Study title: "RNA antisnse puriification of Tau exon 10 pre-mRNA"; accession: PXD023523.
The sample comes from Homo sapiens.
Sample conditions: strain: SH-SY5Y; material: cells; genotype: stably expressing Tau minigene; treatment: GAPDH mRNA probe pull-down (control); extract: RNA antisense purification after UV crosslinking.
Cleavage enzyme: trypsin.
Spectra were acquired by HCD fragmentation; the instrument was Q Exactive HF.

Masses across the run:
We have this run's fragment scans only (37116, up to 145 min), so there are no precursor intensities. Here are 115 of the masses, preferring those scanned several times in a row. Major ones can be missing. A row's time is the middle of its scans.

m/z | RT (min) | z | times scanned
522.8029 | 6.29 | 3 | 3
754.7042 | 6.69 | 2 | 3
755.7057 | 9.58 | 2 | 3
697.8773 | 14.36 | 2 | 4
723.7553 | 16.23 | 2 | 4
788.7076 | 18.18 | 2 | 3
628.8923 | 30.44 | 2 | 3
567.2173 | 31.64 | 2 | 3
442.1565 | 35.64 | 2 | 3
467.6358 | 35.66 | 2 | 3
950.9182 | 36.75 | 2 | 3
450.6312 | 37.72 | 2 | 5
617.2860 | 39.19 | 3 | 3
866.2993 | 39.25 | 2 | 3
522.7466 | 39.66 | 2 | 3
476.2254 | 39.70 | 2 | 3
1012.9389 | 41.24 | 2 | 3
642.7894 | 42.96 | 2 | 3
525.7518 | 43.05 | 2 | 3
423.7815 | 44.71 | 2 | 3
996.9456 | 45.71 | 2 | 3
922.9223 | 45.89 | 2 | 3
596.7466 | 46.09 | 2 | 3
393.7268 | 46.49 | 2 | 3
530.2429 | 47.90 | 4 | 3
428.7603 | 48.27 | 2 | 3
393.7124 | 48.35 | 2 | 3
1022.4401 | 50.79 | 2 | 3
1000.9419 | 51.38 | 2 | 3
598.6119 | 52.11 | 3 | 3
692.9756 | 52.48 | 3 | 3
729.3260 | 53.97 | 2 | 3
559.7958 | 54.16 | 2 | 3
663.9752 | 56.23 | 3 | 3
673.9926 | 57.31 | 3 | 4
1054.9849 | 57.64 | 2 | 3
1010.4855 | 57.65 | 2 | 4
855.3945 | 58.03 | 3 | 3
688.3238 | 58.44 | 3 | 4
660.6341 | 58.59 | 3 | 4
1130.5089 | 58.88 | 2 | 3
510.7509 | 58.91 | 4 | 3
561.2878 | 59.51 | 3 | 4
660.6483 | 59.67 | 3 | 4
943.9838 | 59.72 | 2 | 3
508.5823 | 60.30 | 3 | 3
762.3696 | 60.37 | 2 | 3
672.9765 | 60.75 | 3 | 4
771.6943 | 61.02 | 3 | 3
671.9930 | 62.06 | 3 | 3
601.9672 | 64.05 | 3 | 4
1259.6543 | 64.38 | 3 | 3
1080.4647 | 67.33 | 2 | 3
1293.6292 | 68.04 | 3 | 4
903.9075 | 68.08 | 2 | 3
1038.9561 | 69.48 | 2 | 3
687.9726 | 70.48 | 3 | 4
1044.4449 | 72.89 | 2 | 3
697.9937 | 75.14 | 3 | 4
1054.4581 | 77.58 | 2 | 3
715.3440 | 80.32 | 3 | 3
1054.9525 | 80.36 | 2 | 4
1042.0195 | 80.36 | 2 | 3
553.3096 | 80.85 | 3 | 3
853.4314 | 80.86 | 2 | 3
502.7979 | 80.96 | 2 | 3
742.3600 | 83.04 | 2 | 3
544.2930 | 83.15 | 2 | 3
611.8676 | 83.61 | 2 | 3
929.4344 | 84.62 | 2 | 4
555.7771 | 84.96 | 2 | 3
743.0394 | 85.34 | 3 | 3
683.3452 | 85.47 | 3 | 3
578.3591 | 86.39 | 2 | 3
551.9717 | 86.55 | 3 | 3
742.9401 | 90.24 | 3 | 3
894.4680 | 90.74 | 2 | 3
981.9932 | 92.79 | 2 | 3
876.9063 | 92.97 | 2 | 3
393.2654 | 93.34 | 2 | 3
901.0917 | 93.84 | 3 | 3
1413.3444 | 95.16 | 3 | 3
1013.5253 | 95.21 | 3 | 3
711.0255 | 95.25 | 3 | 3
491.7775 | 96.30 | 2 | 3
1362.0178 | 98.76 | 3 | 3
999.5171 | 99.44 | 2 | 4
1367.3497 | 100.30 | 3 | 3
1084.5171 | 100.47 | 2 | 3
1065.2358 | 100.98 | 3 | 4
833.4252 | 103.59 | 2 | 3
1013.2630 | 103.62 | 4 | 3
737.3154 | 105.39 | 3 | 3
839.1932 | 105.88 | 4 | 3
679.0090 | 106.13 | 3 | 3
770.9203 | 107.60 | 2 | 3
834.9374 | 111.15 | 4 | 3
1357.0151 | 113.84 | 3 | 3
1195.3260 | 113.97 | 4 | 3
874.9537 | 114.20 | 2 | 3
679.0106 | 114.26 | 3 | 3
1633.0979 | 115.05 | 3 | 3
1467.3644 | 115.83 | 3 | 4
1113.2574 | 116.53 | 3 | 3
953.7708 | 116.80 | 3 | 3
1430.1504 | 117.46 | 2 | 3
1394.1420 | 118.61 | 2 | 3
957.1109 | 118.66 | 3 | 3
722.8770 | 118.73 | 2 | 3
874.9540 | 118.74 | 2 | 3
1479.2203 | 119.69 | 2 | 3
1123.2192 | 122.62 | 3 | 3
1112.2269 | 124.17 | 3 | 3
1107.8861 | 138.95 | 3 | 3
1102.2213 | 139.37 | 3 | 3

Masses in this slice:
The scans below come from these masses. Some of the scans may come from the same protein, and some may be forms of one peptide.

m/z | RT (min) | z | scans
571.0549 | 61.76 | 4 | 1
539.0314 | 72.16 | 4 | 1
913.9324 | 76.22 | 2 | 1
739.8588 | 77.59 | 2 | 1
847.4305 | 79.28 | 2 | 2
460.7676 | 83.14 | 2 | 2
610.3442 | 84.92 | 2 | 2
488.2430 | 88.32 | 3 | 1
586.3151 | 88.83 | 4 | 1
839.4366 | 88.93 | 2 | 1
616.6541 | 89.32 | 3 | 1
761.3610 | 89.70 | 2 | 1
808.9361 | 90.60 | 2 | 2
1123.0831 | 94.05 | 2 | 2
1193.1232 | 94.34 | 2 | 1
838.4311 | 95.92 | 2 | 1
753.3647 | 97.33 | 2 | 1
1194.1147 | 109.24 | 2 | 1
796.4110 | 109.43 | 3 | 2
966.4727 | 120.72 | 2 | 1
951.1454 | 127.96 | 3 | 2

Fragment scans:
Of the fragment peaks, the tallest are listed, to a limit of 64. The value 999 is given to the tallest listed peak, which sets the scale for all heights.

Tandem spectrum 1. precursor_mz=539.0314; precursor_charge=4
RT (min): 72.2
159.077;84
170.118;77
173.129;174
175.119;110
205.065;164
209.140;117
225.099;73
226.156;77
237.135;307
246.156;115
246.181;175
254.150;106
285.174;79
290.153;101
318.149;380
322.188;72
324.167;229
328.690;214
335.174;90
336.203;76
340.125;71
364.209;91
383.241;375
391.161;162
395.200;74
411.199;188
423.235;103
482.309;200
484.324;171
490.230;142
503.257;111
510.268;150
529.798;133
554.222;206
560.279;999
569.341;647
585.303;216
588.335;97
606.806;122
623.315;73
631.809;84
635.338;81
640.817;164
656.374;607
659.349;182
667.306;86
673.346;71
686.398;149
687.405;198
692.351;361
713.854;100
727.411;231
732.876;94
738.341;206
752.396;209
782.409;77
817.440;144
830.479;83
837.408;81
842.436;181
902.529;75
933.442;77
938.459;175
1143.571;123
Explained peaks:
mz,ion
246.181,y2 +VK
383.241,y3 +H
482.309,y4 +V
569.341,y5 +S
285.174,y5^2
656.374,y6 +S
328.690,y6^2
727.411,y7 +A
364.209,y7^2
842.436,y8 +D
1143.571,y11 +SDV
640.817,y12^2 +H
732.876,y14^2 +AI
782.409,y15^2 +V
205.065,b2 +M(+15.99)G
318.149,b3 +I
606.806,b11^2
713.854,b13^2 +VD
631.809,y12-H2O^2
254.150,b3-CH4SO
290.153,a3
322.188,internal AIH
324.167,internal SVH
336.203,internal VHV
340.125,internal HSD
411.199,internal SSVH
423.235,internal SVHV
Assignment: M(+15.99)GIK(+43.01)TVAIHSDVDASSVHVK (fairly high)
From: Propionyl-CoA carboxylase alpha chain, mitochondrial (PCCA, P05165)

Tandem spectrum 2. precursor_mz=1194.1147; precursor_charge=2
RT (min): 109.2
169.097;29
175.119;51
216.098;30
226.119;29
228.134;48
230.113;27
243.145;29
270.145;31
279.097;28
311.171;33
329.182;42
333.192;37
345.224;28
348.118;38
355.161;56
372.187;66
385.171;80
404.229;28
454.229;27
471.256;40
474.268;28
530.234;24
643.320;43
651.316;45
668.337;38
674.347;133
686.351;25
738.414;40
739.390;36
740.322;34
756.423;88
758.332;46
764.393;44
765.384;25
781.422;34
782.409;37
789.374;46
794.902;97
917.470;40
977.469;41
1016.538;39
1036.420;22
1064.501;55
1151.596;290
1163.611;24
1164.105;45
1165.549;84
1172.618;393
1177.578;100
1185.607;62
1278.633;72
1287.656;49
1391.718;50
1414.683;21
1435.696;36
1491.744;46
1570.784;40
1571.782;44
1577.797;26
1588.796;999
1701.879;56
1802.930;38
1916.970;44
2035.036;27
Explained peaks:
mz,ion
175.119,y1 +R
345.224,y3 +AV
474.268,y4 +E
674.347,y6 +AE
789.374,y7 +D
917.470,y8 +K
1016.538,y9 +V
1172.618,y11 +GV
1287.656,y12 +D
1491.744,y14 +GF
1588.796,y15 +P
794.902,y15^2
1701.879,y16 +I
1802.930,y17 +T
1916.970,y18 +N
243.145,b2 +K(+43.01)A
372.187,b3 +E
471.256,b4 +V
686.351,b6 +NT
1570.784,y15-H2O
1571.782,y15-NH3
226.119,b2-NH3
355.161,b3-NH3
454.229,b4-NH3
668.337,b6-H2O
781.422,b7-H2O
782.409,b7-NH3
1185.607,precursor-NH3^2
216.098,internal NT
311.171,internal NTI-H2O
329.182,internal NTI
Assignment: K(+43.01)AEVNTIPGFDGVVKDAEEAVR (medium); (+43.01)-KAEVNTIPGFDGVVKDAEEAVR (very low)
These differ only in where the modification sits.
From: Propionyl-CoA carboxylase alpha chain, mitochondrial (PCCA, P05165)

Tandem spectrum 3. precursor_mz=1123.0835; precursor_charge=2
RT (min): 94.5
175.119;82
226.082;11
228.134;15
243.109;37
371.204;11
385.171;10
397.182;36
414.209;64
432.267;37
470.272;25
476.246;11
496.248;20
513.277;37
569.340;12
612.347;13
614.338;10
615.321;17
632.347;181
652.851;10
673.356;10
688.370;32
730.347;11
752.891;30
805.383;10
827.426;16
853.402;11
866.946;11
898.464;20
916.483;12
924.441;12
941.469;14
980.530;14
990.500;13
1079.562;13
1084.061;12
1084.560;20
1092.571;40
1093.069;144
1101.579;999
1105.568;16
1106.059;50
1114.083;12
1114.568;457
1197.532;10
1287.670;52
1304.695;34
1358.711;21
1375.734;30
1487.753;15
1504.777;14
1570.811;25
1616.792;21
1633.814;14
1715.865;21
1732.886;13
Explained peaks:
mz,ion
175.119,y1 +R
432.267,y3 +TR
632.347,y5 +AE
1304.695,y11
652.851,y11^2
1375.734,y12 +A
688.370,y12^2
1504.777,y13 +E
752.891,y13^2
1633.814,y14 +E
1732.886,y15 +V
866.946,y15^2
916.483,y16^2 +V
243.109,b2 +NQ
414.209,b3 +K(+43.01)
513.277,b4 +V
612.347,b5 +V
941.469,b8 +EEA
614.338,y5-H2O
615.321,y5-NH3
730.347,y6-NH3
990.500,y8-NH3
1287.670,y11-NH3
1358.711,y12-NH3
1487.753,y13-NH3
1616.792,y14-NH3
1715.865,y15-NH3
226.082,b2-NH3
397.182,b3-NH3
496.248,b4-NH3
853.402,b7-NH3
924.441,b8-NH3
1114.083,precursor-H2O^2
1114.568,precursor-NH3^2
385.171,internal EAPS
673.356,internal PSIFLD
Assignment: NQK(+43.01)VVEEAPSIFLDAETRR (fairly high)
From: Propionyl-CoA carboxylase alpha chain, mitochondrial (PCCA, P05165)

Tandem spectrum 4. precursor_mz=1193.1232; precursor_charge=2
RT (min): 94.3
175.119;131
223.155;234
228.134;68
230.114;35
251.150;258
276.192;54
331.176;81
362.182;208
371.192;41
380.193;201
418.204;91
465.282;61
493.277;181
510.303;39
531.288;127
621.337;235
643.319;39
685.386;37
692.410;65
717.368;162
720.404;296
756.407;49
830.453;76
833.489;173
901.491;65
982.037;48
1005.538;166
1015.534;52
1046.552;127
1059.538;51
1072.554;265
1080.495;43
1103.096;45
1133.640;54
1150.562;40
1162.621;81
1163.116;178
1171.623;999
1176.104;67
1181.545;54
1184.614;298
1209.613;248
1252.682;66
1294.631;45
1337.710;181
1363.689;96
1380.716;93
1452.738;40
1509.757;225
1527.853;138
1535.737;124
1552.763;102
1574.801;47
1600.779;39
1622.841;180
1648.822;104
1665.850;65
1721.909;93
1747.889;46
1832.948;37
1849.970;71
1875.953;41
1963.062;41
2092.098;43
Explained peaks:
mz,ion
175.119,y1 +R
418.204,y3 +NE
531.288,y4 +L
717.368,y5 +W
830.453,y6 +L
901.491,y7 +A
1015.534,y8 +N
1072.554,y9 +G
1209.613,y10 +H
1380.716,y11 +K(+43.01)
1552.763,y13 +GD
1665.850,y14 +L
251.150,b2 +HI
380.193,b3 +E
493.277,b4 +I
621.337,b5 +Q
720.404,b6 +V
833.489,b7 +L
1005.538,b9 +GD
1363.689,y11-NH3
1535.737,y13-NH3
1648.822,y14-NH3
1747.889,y15-NH3
1875.953,y16-NH3
1059.538,y18-NH3^2
362.182,b3-H2O
223.155,a2
465.282,a4
692.410,a6
1184.614,precursor-NH3^2
228.134,internal QV
371.192,internal EIQ
Assignment: HIEIQVLGDK(+43.01)HGNALWLNER (fairly high)
From: Propionyl-CoA carboxylase alpha chain, mitochondrial (PCCA, P05165)

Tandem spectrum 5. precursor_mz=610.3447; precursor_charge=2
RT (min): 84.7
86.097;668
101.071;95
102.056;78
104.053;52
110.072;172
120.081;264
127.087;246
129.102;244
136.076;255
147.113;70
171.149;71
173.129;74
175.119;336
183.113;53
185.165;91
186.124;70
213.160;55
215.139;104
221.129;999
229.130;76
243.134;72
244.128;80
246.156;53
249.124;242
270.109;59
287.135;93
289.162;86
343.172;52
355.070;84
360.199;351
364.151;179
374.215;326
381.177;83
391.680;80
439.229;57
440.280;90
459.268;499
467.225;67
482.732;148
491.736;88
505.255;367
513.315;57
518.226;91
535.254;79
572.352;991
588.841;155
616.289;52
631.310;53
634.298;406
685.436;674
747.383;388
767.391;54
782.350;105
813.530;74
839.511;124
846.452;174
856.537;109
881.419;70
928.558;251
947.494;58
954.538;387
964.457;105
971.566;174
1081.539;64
Explained peaks:
mz,ion
175.119,y1 +R
289.162,y2 +N
360.199,y3 +A
459.268,y4 +V
572.352,y5 +L
685.436,y6 +I
856.537,y7 +K(+43.01)
971.566,y8 +D
249.124,b2 +TF
364.151,b3 +D
535.254,b4 +K(+43.01)
343.172,y3-NH3
839.511,y7-NH3
954.538,y8-NH3
518.226,b4-NH3
631.310,b5-NH3
221.129,a2
185.165,internal LV-CO
213.160,internal LV
287.135,internal DK(+43.01)
86.097,imm L/I
120.081,imm F
Assignment: TFDK(+43.01)ILVANR (fairly high)
From: Propionyl-CoA carboxylase alpha chain, mitochondrial (PCCA, P05165)

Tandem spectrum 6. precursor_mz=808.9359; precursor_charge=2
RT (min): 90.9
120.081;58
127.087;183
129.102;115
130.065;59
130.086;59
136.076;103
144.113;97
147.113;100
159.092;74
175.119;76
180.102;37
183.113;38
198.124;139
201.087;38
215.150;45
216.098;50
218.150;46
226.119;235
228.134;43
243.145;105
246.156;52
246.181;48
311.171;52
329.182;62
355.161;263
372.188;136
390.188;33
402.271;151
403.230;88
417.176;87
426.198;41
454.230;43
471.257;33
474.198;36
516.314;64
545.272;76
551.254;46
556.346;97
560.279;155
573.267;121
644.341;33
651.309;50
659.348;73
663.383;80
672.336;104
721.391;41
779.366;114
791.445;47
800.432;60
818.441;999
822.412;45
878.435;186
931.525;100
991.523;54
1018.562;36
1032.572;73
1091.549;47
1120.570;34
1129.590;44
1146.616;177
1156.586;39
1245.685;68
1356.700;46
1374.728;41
Explained peaks:
mz,ion
147.113,y1 +K
246.181,y2 +V
402.271,y4 +GV
721.391,y7 +GFD
818.441,y8 +P
931.525,y9 +I
1032.572,y10 +T
1146.616,y11 +N
1245.685,y12 +V
1374.728,y13 +E
243.145,b2 +K(+43.01)A
372.188,b3 +E
471.257,b4 +V
129.102,y1-H2O
130.086,y1-NH3
1129.590,y11-NH3
226.119,b2-NH3
355.161,b3-NH3
454.230,b4-NH3
144.113,a1
215.150,a2
201.087,internal AE
216.098,internal NT
311.171,internal NTI-H2O
329.182,internal NTI
417.176,internal PGFD
474.198,internal PGFDG
573.267,internal PGFDGV
120.081,imm F
Assignment: K(+43.01)AEVNTIPGFDGVVK (fairly high)
From: Propionyl-CoA carboxylase alpha chain, mitochondrial (PCCA, P05165)

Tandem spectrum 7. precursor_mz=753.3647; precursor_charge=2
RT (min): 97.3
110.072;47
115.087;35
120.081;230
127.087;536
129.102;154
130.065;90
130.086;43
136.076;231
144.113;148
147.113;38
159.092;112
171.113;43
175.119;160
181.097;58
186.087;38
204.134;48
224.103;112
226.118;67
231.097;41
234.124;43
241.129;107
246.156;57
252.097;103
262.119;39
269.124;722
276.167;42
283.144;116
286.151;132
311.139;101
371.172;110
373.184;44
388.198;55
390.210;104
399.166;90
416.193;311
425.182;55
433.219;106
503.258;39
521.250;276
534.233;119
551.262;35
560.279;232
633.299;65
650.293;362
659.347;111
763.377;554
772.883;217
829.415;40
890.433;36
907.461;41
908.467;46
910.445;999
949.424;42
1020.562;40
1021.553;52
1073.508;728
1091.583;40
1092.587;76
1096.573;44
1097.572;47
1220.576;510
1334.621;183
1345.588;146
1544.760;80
Explained peaks:
mz,ion
175.119,y1 +R
276.167,y2 +T
390.210,y3 +N
521.250,y4 +M
650.293,y5 +E
763.377,y6 +L
910.445,y7 +F
1073.508,y8 +Y
1220.576,y9 +F
1334.621,y10 +N
286.151,b2 +K(+43.01)N
433.219,b3 +F
373.184,y3-NH3
269.124,b2-NH3
416.193,b3-NH3
144.113,a1
234.124,internal NF-CO
262.119,internal NF
283.144,internal FY-CO
311.139,internal FY
425.182,internal NFY
120.081,imm F
136.076,imm Y
Assignment: K(+43.01)NFYFLEMNTR (fairly high)
From: Propionyl-CoA carboxylase alpha chain, mitochondrial (PCCA, P05165)

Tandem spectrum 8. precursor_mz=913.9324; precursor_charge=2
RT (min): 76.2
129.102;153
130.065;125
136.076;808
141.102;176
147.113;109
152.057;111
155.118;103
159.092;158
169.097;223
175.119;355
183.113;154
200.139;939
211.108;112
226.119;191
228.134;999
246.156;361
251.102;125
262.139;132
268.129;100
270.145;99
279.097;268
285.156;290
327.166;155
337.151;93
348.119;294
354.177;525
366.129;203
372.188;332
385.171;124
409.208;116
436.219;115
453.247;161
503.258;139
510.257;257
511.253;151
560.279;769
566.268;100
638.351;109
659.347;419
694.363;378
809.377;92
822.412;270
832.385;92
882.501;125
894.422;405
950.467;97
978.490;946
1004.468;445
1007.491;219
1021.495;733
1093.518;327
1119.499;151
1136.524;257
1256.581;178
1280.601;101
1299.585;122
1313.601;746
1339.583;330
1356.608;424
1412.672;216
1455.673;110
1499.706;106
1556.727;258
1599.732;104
Explained peaks:
mz,ion
147.113,y1 +K
262.139,y2 +D
409.208,y3 +F
510.257,y4 +T
1021.495,y8
511.253,y8^2
1136.524,y9 +D
1299.585,y10 +Y
1356.608,y11 +G
1455.673,y12 +V
1599.732,y14 +GS
228.134,b2 +NL
285.156,b3 +G
372.188,b4 +S
129.102,y1-H2O
1004.468,y8-NH3
1119.499,y9-NH3
1339.583,y11-NH3
211.108,b2-NH3
268.129,b3-NH3
354.177,b4-H2O
453.247,b5-H2O
200.139,a2
251.102,internal YD-CO
279.097,internal YD
136.076,imm Y
Assignment: NLGSVGYDPNEK(+43.01)TFDK (medium)
From: Propionyl-CoA carboxylase alpha chain, mitochondrial (PCCA, P05165), if the peptide is right

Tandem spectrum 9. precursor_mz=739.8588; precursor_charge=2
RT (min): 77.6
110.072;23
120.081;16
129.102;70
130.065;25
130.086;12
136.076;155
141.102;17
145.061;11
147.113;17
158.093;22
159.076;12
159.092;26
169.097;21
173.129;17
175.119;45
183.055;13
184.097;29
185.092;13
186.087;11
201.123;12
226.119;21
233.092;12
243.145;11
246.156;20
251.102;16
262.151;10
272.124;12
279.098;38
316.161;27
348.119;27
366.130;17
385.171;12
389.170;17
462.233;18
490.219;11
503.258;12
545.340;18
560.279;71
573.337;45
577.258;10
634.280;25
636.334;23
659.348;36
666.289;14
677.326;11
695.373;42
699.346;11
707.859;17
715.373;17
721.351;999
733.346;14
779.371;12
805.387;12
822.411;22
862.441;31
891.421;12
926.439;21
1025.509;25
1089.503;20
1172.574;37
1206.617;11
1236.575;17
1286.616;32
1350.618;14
Explained peaks:
mz,ion
175.119,y1 +R
666.289,y5
779.371,y6 +L
926.439,y7 +F
1236.575,y9 +FY
1350.618,y10 +N
243.145,b2 +KN
1089.503,b8
158.093,y1-NH3
715.373,y6-CH4SO
862.441,y7-CH4SO
1025.509,y8-CH4SO
1172.574,y9-CH4SO
1286.616,y10-CH4SO
226.119,b2-NH3
707.859,precursor-CH4SO^2
120.081,imm F
136.076,imm Y
Assignment: KNFYFLEM(+15.99)NTR (fairly high)
From: Propionyl-CoA carboxylase alpha chain, mitochondrial (PCCA, P05165)

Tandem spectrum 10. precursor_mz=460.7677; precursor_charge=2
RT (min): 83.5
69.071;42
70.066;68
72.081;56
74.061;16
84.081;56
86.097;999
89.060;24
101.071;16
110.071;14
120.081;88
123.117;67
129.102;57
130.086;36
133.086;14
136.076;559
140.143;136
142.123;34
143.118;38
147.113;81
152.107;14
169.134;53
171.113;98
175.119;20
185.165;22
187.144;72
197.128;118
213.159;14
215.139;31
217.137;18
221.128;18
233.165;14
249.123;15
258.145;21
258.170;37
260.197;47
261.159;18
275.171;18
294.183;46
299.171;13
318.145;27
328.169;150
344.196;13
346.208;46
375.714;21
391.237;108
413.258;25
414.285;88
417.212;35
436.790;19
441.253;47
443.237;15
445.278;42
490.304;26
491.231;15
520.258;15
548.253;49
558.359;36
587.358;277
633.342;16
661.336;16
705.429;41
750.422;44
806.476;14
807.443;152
Explained peaks:
mz,ion
147.113,y1 +K
260.197,y2 +I
391.237,y3 +M
490.304,y4 +V
587.358,y5 +P
294.183,y5^2
750.422,y6 +Y
375.714,y6^2
807.443,y7 +G
171.113,b2 +IG
661.336,b6
129.102,y1-H2O
130.086,y1-NH3
143.118,a2
633.342,a6
169.134,internal PV-CO
197.128,internal PV
318.145,internal GYP
328.169,internal PVM
417.212,internal GYPV
441.253,internal PVMI
491.231,internal YPVM
70.066,imm P
72.081,imm V
84.081,imm K-NH3
86.097,imm L/I
136.076,imm Y
Assignment: IGYPVMIK (high)
From: Propionyl-CoA carboxylase alpha chain, mitochondrial (PCCA, P05165) (or a close relative)

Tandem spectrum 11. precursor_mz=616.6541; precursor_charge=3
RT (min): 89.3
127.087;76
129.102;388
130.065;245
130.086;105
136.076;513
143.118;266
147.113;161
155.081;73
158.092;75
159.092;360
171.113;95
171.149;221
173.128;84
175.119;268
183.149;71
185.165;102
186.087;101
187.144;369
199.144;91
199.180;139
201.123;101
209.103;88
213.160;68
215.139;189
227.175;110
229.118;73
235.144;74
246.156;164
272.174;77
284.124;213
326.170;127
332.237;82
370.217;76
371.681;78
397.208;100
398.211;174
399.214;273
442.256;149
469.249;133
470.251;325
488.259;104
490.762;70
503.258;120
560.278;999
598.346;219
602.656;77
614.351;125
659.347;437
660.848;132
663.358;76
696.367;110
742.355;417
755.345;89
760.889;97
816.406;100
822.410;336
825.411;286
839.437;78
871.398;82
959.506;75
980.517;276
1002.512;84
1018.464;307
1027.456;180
Explained peaks:
mz,ion
175.119,y1 +R
660.848,y11^2
696.367,y12^2 +A
760.889,y13^2 +E
825.411,y14^2 +E
199.144,b2 +VV
158.092,y1-NH3
816.406,y14-H2O^2
171.149,a2
Assignment: VVEEAP(+15.99)SIFLDAETRR (very low)
From: Propionyl-CoA carboxylase alpha chain, mitochondrial (PCCA, P05165), if the peptide is right

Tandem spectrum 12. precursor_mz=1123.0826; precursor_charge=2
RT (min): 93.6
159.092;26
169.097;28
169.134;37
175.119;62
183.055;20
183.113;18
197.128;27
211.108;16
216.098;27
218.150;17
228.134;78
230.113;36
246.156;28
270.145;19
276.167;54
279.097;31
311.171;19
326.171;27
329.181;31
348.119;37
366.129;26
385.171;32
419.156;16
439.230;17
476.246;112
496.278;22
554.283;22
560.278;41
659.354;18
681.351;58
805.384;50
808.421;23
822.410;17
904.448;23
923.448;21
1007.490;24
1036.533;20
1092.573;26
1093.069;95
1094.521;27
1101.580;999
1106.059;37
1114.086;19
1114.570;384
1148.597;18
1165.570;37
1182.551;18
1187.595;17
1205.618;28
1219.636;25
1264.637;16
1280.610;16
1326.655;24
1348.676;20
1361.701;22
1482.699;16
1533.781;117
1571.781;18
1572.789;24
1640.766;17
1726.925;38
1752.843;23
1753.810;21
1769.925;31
Explained peaks:
mz,ion
175.119,y1 +R
276.167,y2 +T
476.246,y4 +AE
1148.597,y10
1219.636,y11 +A
1348.676,y12 +E
1769.925,b15
1264.637,b11-NH3
1114.086,precursor-H2O^2
1114.570,precursor-NH3^2
385.171,internal EAPS
Assignment: RNQK(+43.01)VVEEAPSIFLDAETR (very low); (+43.01)-RNQKVVEEAPSIFLDAETR (very low)
These differ only in where the modification sits.
From: Propionyl-CoA carboxylase alpha chain, mitochondrial (PCCA, P05165), if the peptide is right

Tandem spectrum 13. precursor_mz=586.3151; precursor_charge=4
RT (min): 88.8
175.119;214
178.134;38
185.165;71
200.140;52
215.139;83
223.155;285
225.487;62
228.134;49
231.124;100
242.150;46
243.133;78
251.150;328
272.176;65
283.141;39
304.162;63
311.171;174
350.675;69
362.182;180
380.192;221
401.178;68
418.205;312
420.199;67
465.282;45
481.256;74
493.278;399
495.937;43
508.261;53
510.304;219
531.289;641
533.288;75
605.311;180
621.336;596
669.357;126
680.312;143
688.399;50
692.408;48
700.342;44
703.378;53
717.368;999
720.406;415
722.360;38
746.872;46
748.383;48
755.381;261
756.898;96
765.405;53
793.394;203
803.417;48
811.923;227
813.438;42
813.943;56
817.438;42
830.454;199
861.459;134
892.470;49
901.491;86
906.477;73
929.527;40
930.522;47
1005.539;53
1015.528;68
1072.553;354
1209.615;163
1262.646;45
Compared with scan 4, this peptide measures about 43.00 Da lighter. Recurring here: scan 4's y3, y4, y5, y6, y7, y8, y9 and y10.
Explained peaks:
mz,ion
175.119,y1 +R
304.162,y2 +E
418.205,y3 +N
531.289,y4 +L
717.368,y5 +W
830.454,y6 +L
901.491,y7 +A
1015.528,y8 +N
1072.553,y9 +G
1209.615,y10 +H
605.311,y10^2
669.357,y11^2 +K
755.381,y13^2 +GD
811.923,y14^2 +L
861.459,y15^2 +V
251.150,b2 +HI
380.192,b3 +E
493.278,b4 +I
621.336,b5 +Q
311.171,b5^2
720.406,b6 +V
1005.539,b9 +LGD
481.256,b13^3
756.898,b14^2 +A
813.438,b15^2 +L
906.477,b16^2 +W
401.178,y3-NH3
700.342,y5-NH3
350.675,y5-NH3^2
746.872,y13-NH3^2
803.417,y14-NH3^2
362.182,b3-H2O
703.378,b6-NH3
748.383,b14-NH3^2
223.155,a2
465.282,a4
692.408,a6
200.140,internal QV-CO
215.139,internal IE-CO
228.134,internal QV
242.150,internal IQ
243.133,internal IE
813.943,b15^2+i
Assignment: HIEIQVLGDKHGNALWLNER (high)
From: Propionyl-CoA carboxylase alpha chain, mitochondrial (PCCA, P05165)

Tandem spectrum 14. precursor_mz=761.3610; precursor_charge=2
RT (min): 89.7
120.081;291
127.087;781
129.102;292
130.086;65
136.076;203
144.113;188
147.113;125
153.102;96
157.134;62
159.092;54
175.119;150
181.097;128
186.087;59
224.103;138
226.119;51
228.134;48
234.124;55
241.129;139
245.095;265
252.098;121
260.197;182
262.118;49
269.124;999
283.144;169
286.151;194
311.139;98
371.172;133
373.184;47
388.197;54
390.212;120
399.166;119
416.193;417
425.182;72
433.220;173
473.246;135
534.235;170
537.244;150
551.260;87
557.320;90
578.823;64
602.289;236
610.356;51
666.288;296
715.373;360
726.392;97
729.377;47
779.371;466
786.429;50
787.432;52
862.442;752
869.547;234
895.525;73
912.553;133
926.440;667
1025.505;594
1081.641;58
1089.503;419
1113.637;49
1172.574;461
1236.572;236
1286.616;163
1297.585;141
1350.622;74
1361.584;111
Relative to scan 7, the neutral mass is about 15.99 Da heavier. Shared peaks include scan 7's b2, b3, y1 and y3. Shifted by that mass: that scan's y4 to 537.244, y5 to 666.288, y6 to 779.371, y7 to 926.440, y8 to 1089.503.
Explained peaks:
mz,ion
175.119,y1 +R
390.212,y3 +NT
537.244,y4 +M(+15.99)
666.288,y5 +E
779.371,y6 +L
926.440,y7 +F
1089.503,y8 +Y
1236.572,y9 +F
1350.622,y10 +N
286.151,b2 +K(+43.01)N
433.220,b3 +F
373.184,y3-NH3
473.246,y4-CH4SO
602.289,y5-CH4SO
715.373,y6-CH4SO
862.442,y7-CH4SO
1025.505,y8-CH4SO
1172.574,y9-CH4SO
1286.616,y10-CH4SO
269.124,b2-NH3
416.193,b3-NH3
144.113,a1
234.124,internal NF-CO
262.118,internal NF
283.144,internal FY-CO
311.139,internal FY
425.182,internal NFY
120.081,imm F
136.076,imm Y
Assignment: K(+43.01)NFYFLEM(+15.99)NTR (fairly high)
From: Propionyl-CoA carboxylase alpha chain, mitochondrial (PCCA, P05165)

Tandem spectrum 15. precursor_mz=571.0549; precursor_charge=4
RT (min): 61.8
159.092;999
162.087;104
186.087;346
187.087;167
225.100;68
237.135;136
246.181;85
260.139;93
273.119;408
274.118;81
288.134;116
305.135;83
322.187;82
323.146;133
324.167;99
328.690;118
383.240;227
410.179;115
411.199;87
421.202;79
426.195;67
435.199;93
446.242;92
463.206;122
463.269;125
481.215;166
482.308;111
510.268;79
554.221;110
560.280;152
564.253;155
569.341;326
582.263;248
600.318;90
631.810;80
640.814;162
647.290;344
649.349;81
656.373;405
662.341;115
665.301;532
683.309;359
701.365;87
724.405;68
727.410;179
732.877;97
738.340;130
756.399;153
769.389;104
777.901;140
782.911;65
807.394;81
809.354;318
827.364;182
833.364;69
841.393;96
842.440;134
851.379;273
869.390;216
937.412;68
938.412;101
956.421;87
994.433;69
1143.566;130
Against scan 1, this peptide measures about 128.09 Da heavier. Recurring here: scan 1's y5, y6, y6^2, y7, y8, y11, y12^2 and y14^2. Shifted by that mass, divided by the ion's charge: that scan's b3 to 446.242 (b4 here), b13^2 to 777.901 (b14^2 here).
Explained peaks:
mz,ion
246.181,y2 +VK
383.240,y3 +H
482.308,y4 +V
569.341,y5 +S
656.373,y6 +S
328.690,y6^2
727.410,y7 +A
842.440,y8 +D
1143.566,y11 +SDV
640.814,y12^2 +H
732.877,y14^2 +AI
446.242,b4
777.901,b14^2
631.810,y12-H2O^2
600.318,b5-NH3
701.365,b6-NH3
662.341,b12-NH3^2
769.389,b14-NH3^2
322.187,internal AIH
324.167,internal SVH
411.199,internal SSVH
Assignment: KM(+15.99)GIK(+43.01)TVAIHSDVDASSVHVK (low); K(+43.01)M(+15.99)GIKTVAIHSDVDASSVHVK (very low); (+43.01)-KM(+15.99)GIKTVAIHSDVDASSVHVK (very low)
These differ only in where the modification sits.
From: Propionyl-CoA carboxylase alpha chain, mitochondrial (PCCA, P05165)

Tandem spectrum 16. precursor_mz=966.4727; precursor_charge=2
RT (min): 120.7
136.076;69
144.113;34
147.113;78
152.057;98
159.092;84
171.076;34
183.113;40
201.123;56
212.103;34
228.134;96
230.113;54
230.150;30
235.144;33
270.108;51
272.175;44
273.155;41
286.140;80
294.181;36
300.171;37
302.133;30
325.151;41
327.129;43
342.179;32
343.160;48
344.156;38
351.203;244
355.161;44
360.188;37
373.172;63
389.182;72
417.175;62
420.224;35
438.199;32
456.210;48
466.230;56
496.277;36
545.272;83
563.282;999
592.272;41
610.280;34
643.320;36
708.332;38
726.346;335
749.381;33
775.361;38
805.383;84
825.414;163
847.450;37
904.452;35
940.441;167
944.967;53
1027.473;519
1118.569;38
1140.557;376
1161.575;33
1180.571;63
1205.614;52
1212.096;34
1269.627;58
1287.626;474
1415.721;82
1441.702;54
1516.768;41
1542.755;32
Explained peaks:
mz,ion
147.113,y1 +K
294.181,y2 +F
351.203,y3 +G
466.230,y4 +D
563.282,y5 +P
726.346,y6 +Y
825.414,y7 +V
940.441,y8 +D
1027.473,y9 +S
1140.557,y10 +L
1287.626,y11 +F
286.140,b3 +GDI
373.172,b4 +S
545.272,y5-H2O
708.332,y6-H2O
1441.702,y12-NH3
1542.755,y13-NH3
355.161,b4-H2O
456.210,b5-H2O
775.361,b7-NH3
183.113,internal IS-H2O
201.123,internal IS
270.108,internal PDG
273.155,internal TK(+43.01)
302.133,internal SDV
342.179,internal STK(+43.01)-H2O
360.188,internal STK(+43.01)
417.175,internal PDGF
420.224,internal TK(+43.01)F
136.076,imm Y
Assignment: GDISTK(+43.01)FLSDVYPDGFK (fairly high)
From: Propionyl-CoA carboxylase alpha chain, mitochondrial (PCCA, P05165)

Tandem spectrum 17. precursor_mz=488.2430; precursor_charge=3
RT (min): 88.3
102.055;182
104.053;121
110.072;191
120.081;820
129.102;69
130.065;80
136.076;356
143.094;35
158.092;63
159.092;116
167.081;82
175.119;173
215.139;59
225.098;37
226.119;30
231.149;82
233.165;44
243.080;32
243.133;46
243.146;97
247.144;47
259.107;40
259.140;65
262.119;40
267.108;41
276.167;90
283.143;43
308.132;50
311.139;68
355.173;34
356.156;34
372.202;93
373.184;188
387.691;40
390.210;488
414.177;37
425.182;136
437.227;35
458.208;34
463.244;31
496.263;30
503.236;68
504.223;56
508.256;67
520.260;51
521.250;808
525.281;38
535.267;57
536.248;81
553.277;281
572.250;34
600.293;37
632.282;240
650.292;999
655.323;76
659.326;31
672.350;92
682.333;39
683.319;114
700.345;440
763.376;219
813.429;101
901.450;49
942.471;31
Relative to scan 9, this peptide measures about 16.00 Da lighter. Shared peaks include that scan's b2 and y1. Shifted by that mass: scan 9's y5 to 650.292, y6 to 763.376.
Explained peaks:
mz,ion
175.119,y1 +R
276.167,y2 +T
521.250,y4 +MN
650.292,y5 +E
763.376,y6 +L
243.146,b2 +KN
390.210,b3 +F
553.277,b4 +Y
700.345,b5 +F
813.429,b6 +L
942.471,b7 +E
158.092,y1-NH3
259.140,y2-NH3
503.236,y4-H2O
504.223,y4-NH3
632.282,y5-H2O
226.119,b2-NH3
372.202,b3-H2O
373.184,b3-NH3
535.267,b4-H2O
536.248,b4-NH3
682.333,b5-H2O
683.319,b5-NH3
525.281,a4
672.350,a5
215.139,internal LE-CO
243.133,internal LE
262.119,internal NF
283.143,internal FY-CO
311.139,internal FY
425.182,internal NFY
458.208,internal FYF
572.250,internal NFYF
102.055,imm E
104.053,imm M
120.081,imm F
136.076,imm Y
Assignment: KNFYFLEMNTR (high)
From: Propionyl-CoA carboxylase alpha chain, mitochondrial (PCCA, P05165)

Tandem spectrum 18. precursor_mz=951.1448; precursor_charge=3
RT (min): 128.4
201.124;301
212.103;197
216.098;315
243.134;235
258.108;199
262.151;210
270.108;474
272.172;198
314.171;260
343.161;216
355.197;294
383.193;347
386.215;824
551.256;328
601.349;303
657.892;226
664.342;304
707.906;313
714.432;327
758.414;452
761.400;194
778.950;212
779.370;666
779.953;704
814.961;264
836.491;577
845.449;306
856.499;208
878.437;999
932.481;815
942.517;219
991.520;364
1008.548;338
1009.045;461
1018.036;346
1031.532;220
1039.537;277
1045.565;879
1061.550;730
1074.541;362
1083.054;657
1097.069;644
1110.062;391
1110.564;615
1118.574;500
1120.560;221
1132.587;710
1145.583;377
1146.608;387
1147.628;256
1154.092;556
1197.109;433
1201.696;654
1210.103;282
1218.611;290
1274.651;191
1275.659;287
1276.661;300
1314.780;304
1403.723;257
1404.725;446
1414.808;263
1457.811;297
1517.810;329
Explained peaks:
mz,ion
272.172,y2 +PR
386.215,y3 +N
761.400,y6 +FID
778.950,y12^2
1039.537,y17^2
1083.054,y18^2 +S
1118.574,y19^2 +A
1154.092,y20^2 +A
1218.611,y21^2 +E
201.124,b2 +LS
1074.541,y18-NH3^2
1110.062,y19-NH3^2
1145.583,y20-NH3^2
1210.103,y21-NH3^2
343.161,internal IDN
1110.564,y19-NH3^2+i
Assignment: LSSQEAASSFGDDRLLIEK(+43.01)FIDNPR (fairly high)
From: Propionyl-CoA carboxylase alpha chain, mitochondrial (PCCA, P05165)

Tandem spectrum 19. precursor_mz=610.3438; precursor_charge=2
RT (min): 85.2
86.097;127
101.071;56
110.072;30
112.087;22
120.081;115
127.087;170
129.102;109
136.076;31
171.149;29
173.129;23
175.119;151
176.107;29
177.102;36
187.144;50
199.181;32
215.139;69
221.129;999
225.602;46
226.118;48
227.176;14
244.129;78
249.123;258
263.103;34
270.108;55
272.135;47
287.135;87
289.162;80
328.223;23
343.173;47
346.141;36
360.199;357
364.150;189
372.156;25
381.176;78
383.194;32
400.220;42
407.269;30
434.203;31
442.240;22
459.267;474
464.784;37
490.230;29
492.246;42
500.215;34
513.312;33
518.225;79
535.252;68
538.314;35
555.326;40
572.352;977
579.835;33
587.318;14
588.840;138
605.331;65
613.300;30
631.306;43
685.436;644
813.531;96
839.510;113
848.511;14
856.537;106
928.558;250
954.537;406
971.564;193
The same precursor as scan 5. Recurring here: that scan's y1, y2, y3, y4, y5, y6, y7 and y8.
Explained peaks:
mz,ion
175.119,y1 +R
289.162,y2 +N
360.199,y3 +A
459.267,y4 +V
572.352,y5 +L
685.436,y6 +I
856.537,y7 +K(+43.01)
971.564,y8 +D
249.123,b2 +TF
364.150,b3 +D
535.252,b4 +K(+43.01)
272.135,y2-NH3
343.173,y3-NH3
442.240,y4-NH3
555.326,y5-NH3
839.510,y7-NH3
954.537,y8-NH3
346.141,b3-H2O
518.225,b4-NH3
631.306,b5-NH3
221.129,a2
199.181,internal IL-CO
227.176,internal IL
263.103,internal FD
287.135,internal DK(+43.01)
400.220,internal DK(+43.01)I
434.203,internal FDK(+43.01)
86.097,imm L/I
112.087,imm R-NH3
120.081,imm F
Assignment: TFDK(+43.01)ILVANR (fairly high)
From: Propionyl-CoA carboxylase alpha chain, mitochondrial (PCCA, P05165)

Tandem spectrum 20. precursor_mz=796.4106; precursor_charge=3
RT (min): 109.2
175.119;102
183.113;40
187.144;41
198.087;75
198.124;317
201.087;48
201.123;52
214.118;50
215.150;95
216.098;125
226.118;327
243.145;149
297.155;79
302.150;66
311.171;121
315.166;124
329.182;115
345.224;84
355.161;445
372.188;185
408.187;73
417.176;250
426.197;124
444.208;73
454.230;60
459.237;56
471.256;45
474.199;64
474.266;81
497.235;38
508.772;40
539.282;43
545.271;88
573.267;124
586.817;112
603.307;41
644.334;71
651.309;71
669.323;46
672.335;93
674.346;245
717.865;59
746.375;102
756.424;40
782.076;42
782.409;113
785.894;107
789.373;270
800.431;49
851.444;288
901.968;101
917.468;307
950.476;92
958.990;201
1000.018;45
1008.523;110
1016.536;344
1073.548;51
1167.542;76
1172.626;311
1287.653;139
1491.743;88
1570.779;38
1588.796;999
Against scan 6, this peptide measures about 770.35 Da heavier. Recurring here: that scan's b2, b3 and b4. Moved by the same mass: that scan's y1 to 917.468 (y8 here), y2 to 1016.536 (y9 here), y4 to 1172.626 (y11 here), y7 to 1491.743 (y14 here), y8 to 1588.796 (y15 here).
Explained peaks:
mz,ion
175.119,y1 +R
345.224,y3 +AV
474.266,y4 +E
603.307,y5 +E
674.346,y6 +A
789.373,y7 +D
917.468,y8 +K
459.237,y8^2
1016.536,y9 +V
508.772,y9^2
1172.626,y11 +GV
586.817,y11^2
1287.653,y12 +D
644.334,y12^2
717.865,y13^2 +F
1491.743,y14 +G
746.375,y14^2
1588.796,y15 +P
851.444,y16^2 +I
901.968,y17^2 +T
958.990,y18^2 +N
1008.523,y19^2 +V
243.145,b2 +K(+43.01)A
372.188,b3 +E
471.256,b4 +V
1570.779,y15-H2O
785.894,y15-H2O^2
950.476,y18-NH3^2
1000.018,y19-NH3^2
226.118,b2-NH3
355.161,b3-NH3
454.230,b4-NH3
669.323,b6-NH3
782.409,b7-NH3
215.150,a2
198.087,internal NT-H2O
201.087,internal AE
214.118,internal VN
216.098,internal NT
297.155,internal VNT-H2O
302.150,internal PGF
311.171,internal NTI-H2O
315.166,internal VNT
329.182,internal NTI
417.176,internal PGFD
444.208,internal EVNT
474.199,internal PGFDG
573.267,internal PGFDGV
Assignment: K(+43.01)AEVNTIPGFDGVVKDAEEAVR (medium); (+43.01)-KAEVNTIPGFDGVVKDAEEAVR (very low)
These differ only in where the modification sits.
From: Propionyl-CoA carboxylase alpha chain, mitochondrial (PCCA, P05165)

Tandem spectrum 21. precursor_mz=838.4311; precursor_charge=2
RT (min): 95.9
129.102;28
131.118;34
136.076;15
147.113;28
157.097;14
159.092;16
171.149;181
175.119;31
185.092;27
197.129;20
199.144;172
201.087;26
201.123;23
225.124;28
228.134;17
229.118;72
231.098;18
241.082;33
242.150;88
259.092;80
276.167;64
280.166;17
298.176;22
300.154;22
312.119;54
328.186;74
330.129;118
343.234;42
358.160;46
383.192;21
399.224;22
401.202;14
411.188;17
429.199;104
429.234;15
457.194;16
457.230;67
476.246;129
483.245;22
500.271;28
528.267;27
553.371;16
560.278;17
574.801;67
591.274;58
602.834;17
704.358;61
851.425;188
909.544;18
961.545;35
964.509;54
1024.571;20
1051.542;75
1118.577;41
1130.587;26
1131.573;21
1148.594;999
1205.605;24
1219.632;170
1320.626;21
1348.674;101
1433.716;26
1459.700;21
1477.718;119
Explained peaks:
mz,ion
175.119,y1 +R
276.167,y2 +T
476.246,y4 +AE
591.274,y5 +D
704.358,y6 +L
851.425,y7 +F
964.509,y8 +I
1051.542,y9 +S
1148.594,y10 +P
574.801,y10^2
1219.632,y11 +A
1348.674,y12 +E
1477.718,y13 +E
199.144,b2 +VV
328.186,b3 +E
457.230,b4 +E
528.267,b5 +A
1130.587,y10-H2O
1131.573,y10-NH3
1459.700,y13-H2O
171.149,a2
429.234,a4
500.271,a5
157.097,internal PS-CO
185.092,internal PS
201.087,internal EA
201.123,internal SI
229.118,internal VE
231.098,internal ET
241.082,internal EE-H2O
259.092,internal EE
280.166,internal PSI-H2O
298.176,internal PSI
300.154,internal LDA
312.119,internal EEA-H2O
330.129,internal EEA
358.160,internal VEE
429.199,internal VEEA
Assignment: VVEEAPSIFLDAETR (high)
From: Propionyl-CoA carboxylase alpha chain, mitochondrial (PCCA, P05165)

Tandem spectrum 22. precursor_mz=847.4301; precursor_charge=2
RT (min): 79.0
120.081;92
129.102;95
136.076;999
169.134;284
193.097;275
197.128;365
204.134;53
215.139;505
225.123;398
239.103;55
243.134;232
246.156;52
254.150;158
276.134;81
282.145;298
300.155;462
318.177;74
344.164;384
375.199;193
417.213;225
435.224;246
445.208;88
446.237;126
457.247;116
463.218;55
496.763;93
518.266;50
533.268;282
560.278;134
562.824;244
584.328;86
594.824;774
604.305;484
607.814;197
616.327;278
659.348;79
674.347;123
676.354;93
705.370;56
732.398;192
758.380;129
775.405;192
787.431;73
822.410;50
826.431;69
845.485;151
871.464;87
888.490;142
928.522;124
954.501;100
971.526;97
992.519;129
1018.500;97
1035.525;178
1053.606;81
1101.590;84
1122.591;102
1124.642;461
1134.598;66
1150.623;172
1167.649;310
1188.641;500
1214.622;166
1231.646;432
Explained peaks:
mz,ion
204.134,y2 +GK
318.177,y4 +GG
375.199,y5 +G
446.237,y6 +A
533.268,y7 +S
604.305,y8 +A
775.405,y9 +K(+43.01)
888.490,y10 +I
1035.525,y11 +M(+15.99)
518.266,y11^2
1134.598,y12 +V
1231.646,y13 +P
616.327,y13^2
243.134,b2 +EI
300.155,b3 +G
463.218,b4 +Y
129.102,y1-H2O
758.380,y9-NH3
871.464,y10-NH3
971.526,y11-CH4SO
1018.500,y11-NH3
1167.649,y13-CH4SO
1214.622,y13-NH3
584.328,y13-CH4SO^2
607.814,y13-NH3^2
225.123,b2-H2O
282.145,b3-H2O
445.208,b4-H2O
215.139,a2
435.224,a4
169.134,internal PV-CO
197.128,internal PV
344.164,internal PVM(+15.99)
417.213,internal GYPV
457.247,internal PVM(+15.99)I
136.076,imm Y
Assignment: EIGYPVM(+15.99)IK(+43.01)ASAGGGGK (fairly high)
From: Propionyl-CoA carboxylase alpha chain, mitochondrial (PCCA, P05165)

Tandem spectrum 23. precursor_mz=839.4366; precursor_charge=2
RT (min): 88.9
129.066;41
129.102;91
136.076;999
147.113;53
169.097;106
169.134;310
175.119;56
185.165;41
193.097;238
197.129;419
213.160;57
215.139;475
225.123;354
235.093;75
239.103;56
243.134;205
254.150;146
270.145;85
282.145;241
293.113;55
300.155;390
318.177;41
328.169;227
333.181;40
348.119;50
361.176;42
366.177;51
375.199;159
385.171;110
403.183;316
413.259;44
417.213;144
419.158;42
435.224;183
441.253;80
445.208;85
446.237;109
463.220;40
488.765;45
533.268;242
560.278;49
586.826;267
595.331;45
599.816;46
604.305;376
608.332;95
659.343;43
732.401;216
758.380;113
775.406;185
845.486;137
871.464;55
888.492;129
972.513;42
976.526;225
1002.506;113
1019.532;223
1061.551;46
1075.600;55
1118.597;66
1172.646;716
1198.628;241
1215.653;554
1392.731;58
Against scan 22, this peptide measures about 15.99 Da lighter. The peaks in common include scan 22's b4, y4, y5, y6, y7, y8, y9 and y10. Moved by the same mass, divided by the ion's charge: that scan's y11 to 1019.532, y12 to 1118.597, y13 to 1215.653, y13^2 to 608.332.
Explained peaks:
mz,ion
147.113,y1 +K
318.177,y4 +GGG
375.199,y5 +G
446.237,y6 +A
533.268,y7 +S
604.305,y8 +A
775.406,y9 +K(+43.01)
888.492,y10 +I
1019.532,y11 +M
1118.597,y12 +V
1215.653,y13 +P
608.332,y13^2
243.134,b2 +EI
300.155,b3 +G
463.220,b4 +Y
560.278,b5 +P
659.343,b6 +V
129.102,y1-H2O
758.380,y9-NH3
871.464,y10-NH3
1002.506,y11-NH3
1198.628,y13-NH3
599.816,y13-NH3^2
225.123,b2-H2O
282.145,b3-H2O
445.208,b4-H2O
215.139,a2
435.224,a4
129.066,internal AG
169.134,internal PV-CO
197.129,internal PV
328.169,internal PVM
417.213,internal GYPV
441.253,internal PVMI
136.076,imm Y
Assignment: EIGYPVMIK(+43.01)ASAGGGGK (fairly high)
From: Propionyl-CoA carboxylase alpha chain, mitochondrial (PCCA, P05165)

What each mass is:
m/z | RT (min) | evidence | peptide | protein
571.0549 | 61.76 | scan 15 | KM(+15.99)GIK(+43.01)TVAIHSDVDASSVHVK (site uncertain) | PCCA
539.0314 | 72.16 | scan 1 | M(+15.99)GIK(+43.01)TVAIHSDVDASSVHVK | PCCA
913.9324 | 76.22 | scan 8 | NLGSVGYDPNEK(+43.01)TFDK (uncertain) | PCCA, if the peptide is right
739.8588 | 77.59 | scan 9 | KNFYFLEM(+15.99)NTR | PCCA
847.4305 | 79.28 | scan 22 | EIGYPVM(+15.99)IK(+43.01)ASAGGGGK | PCCA
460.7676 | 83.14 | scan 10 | IGYPVMIK | PCCA (or a close relative)
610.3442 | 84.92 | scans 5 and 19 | TFDK(+43.01)ILVANR | PCCA
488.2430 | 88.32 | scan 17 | KNFYFLEMNTR | PCCA
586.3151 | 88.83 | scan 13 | HIEIQVLGDKHGNALWLNER | PCCA
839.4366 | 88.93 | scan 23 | EIGYPVMIK(+43.01)ASAGGGGK | PCCA
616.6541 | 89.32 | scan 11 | VVEEAP(+15.99)SIFLDAETRR (only a guess) | PCCA, if the peptide is right
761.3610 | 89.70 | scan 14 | K(+43.01)NFYFLEM(+15.99)NTR | PCCA
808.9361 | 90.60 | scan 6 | K(+43.01)AEVNTIPGFDGVVK | PCCA
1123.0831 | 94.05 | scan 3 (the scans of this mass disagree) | NQK(+43.01)VVEEAPSIFLDAETRR | PCCA
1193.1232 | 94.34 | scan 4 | HIEIQVLGDK(+43.01)HGNALWLNER | PCCA
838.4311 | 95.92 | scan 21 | VVEEAPSIFLDAETR | PCCA
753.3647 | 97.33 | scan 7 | K(+43.01)NFYFLEMNTR | PCCA
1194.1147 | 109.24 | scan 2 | K(+43.01)AEVNTIPGFDGVVKDAEEAVR (site uncertain) | PCCA
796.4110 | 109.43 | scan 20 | K(+43.01)AEVNTIPGFDGVVKDAEEAVR (site uncertain) | PCCA
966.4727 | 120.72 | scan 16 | GDISTK(+43.01)FLSDVYPDGFK | PCCA
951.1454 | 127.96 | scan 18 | LSSQEAASSFGDDRLLIEK(+43.01)FIDNPR | PCCA

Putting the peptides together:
- Scans 1, 2, 3, 4, 5, 6, 7, 9, 10, 13, 14, 15, 16, 17, 18, 19, 20, 21, 22 and 23: 13 peptides of Propionyl-CoA carboxylase alpha chain, mitochondrial (PCCA, P05165). These scans cover residues 62-71, 84-104, 186-207, 211-227, 244-288, 296-314, 343-353 and 497-513 of its 728 residues. 1 of the peptides could also come from a close relative. Scans 8, 11 and 12 may belong here too.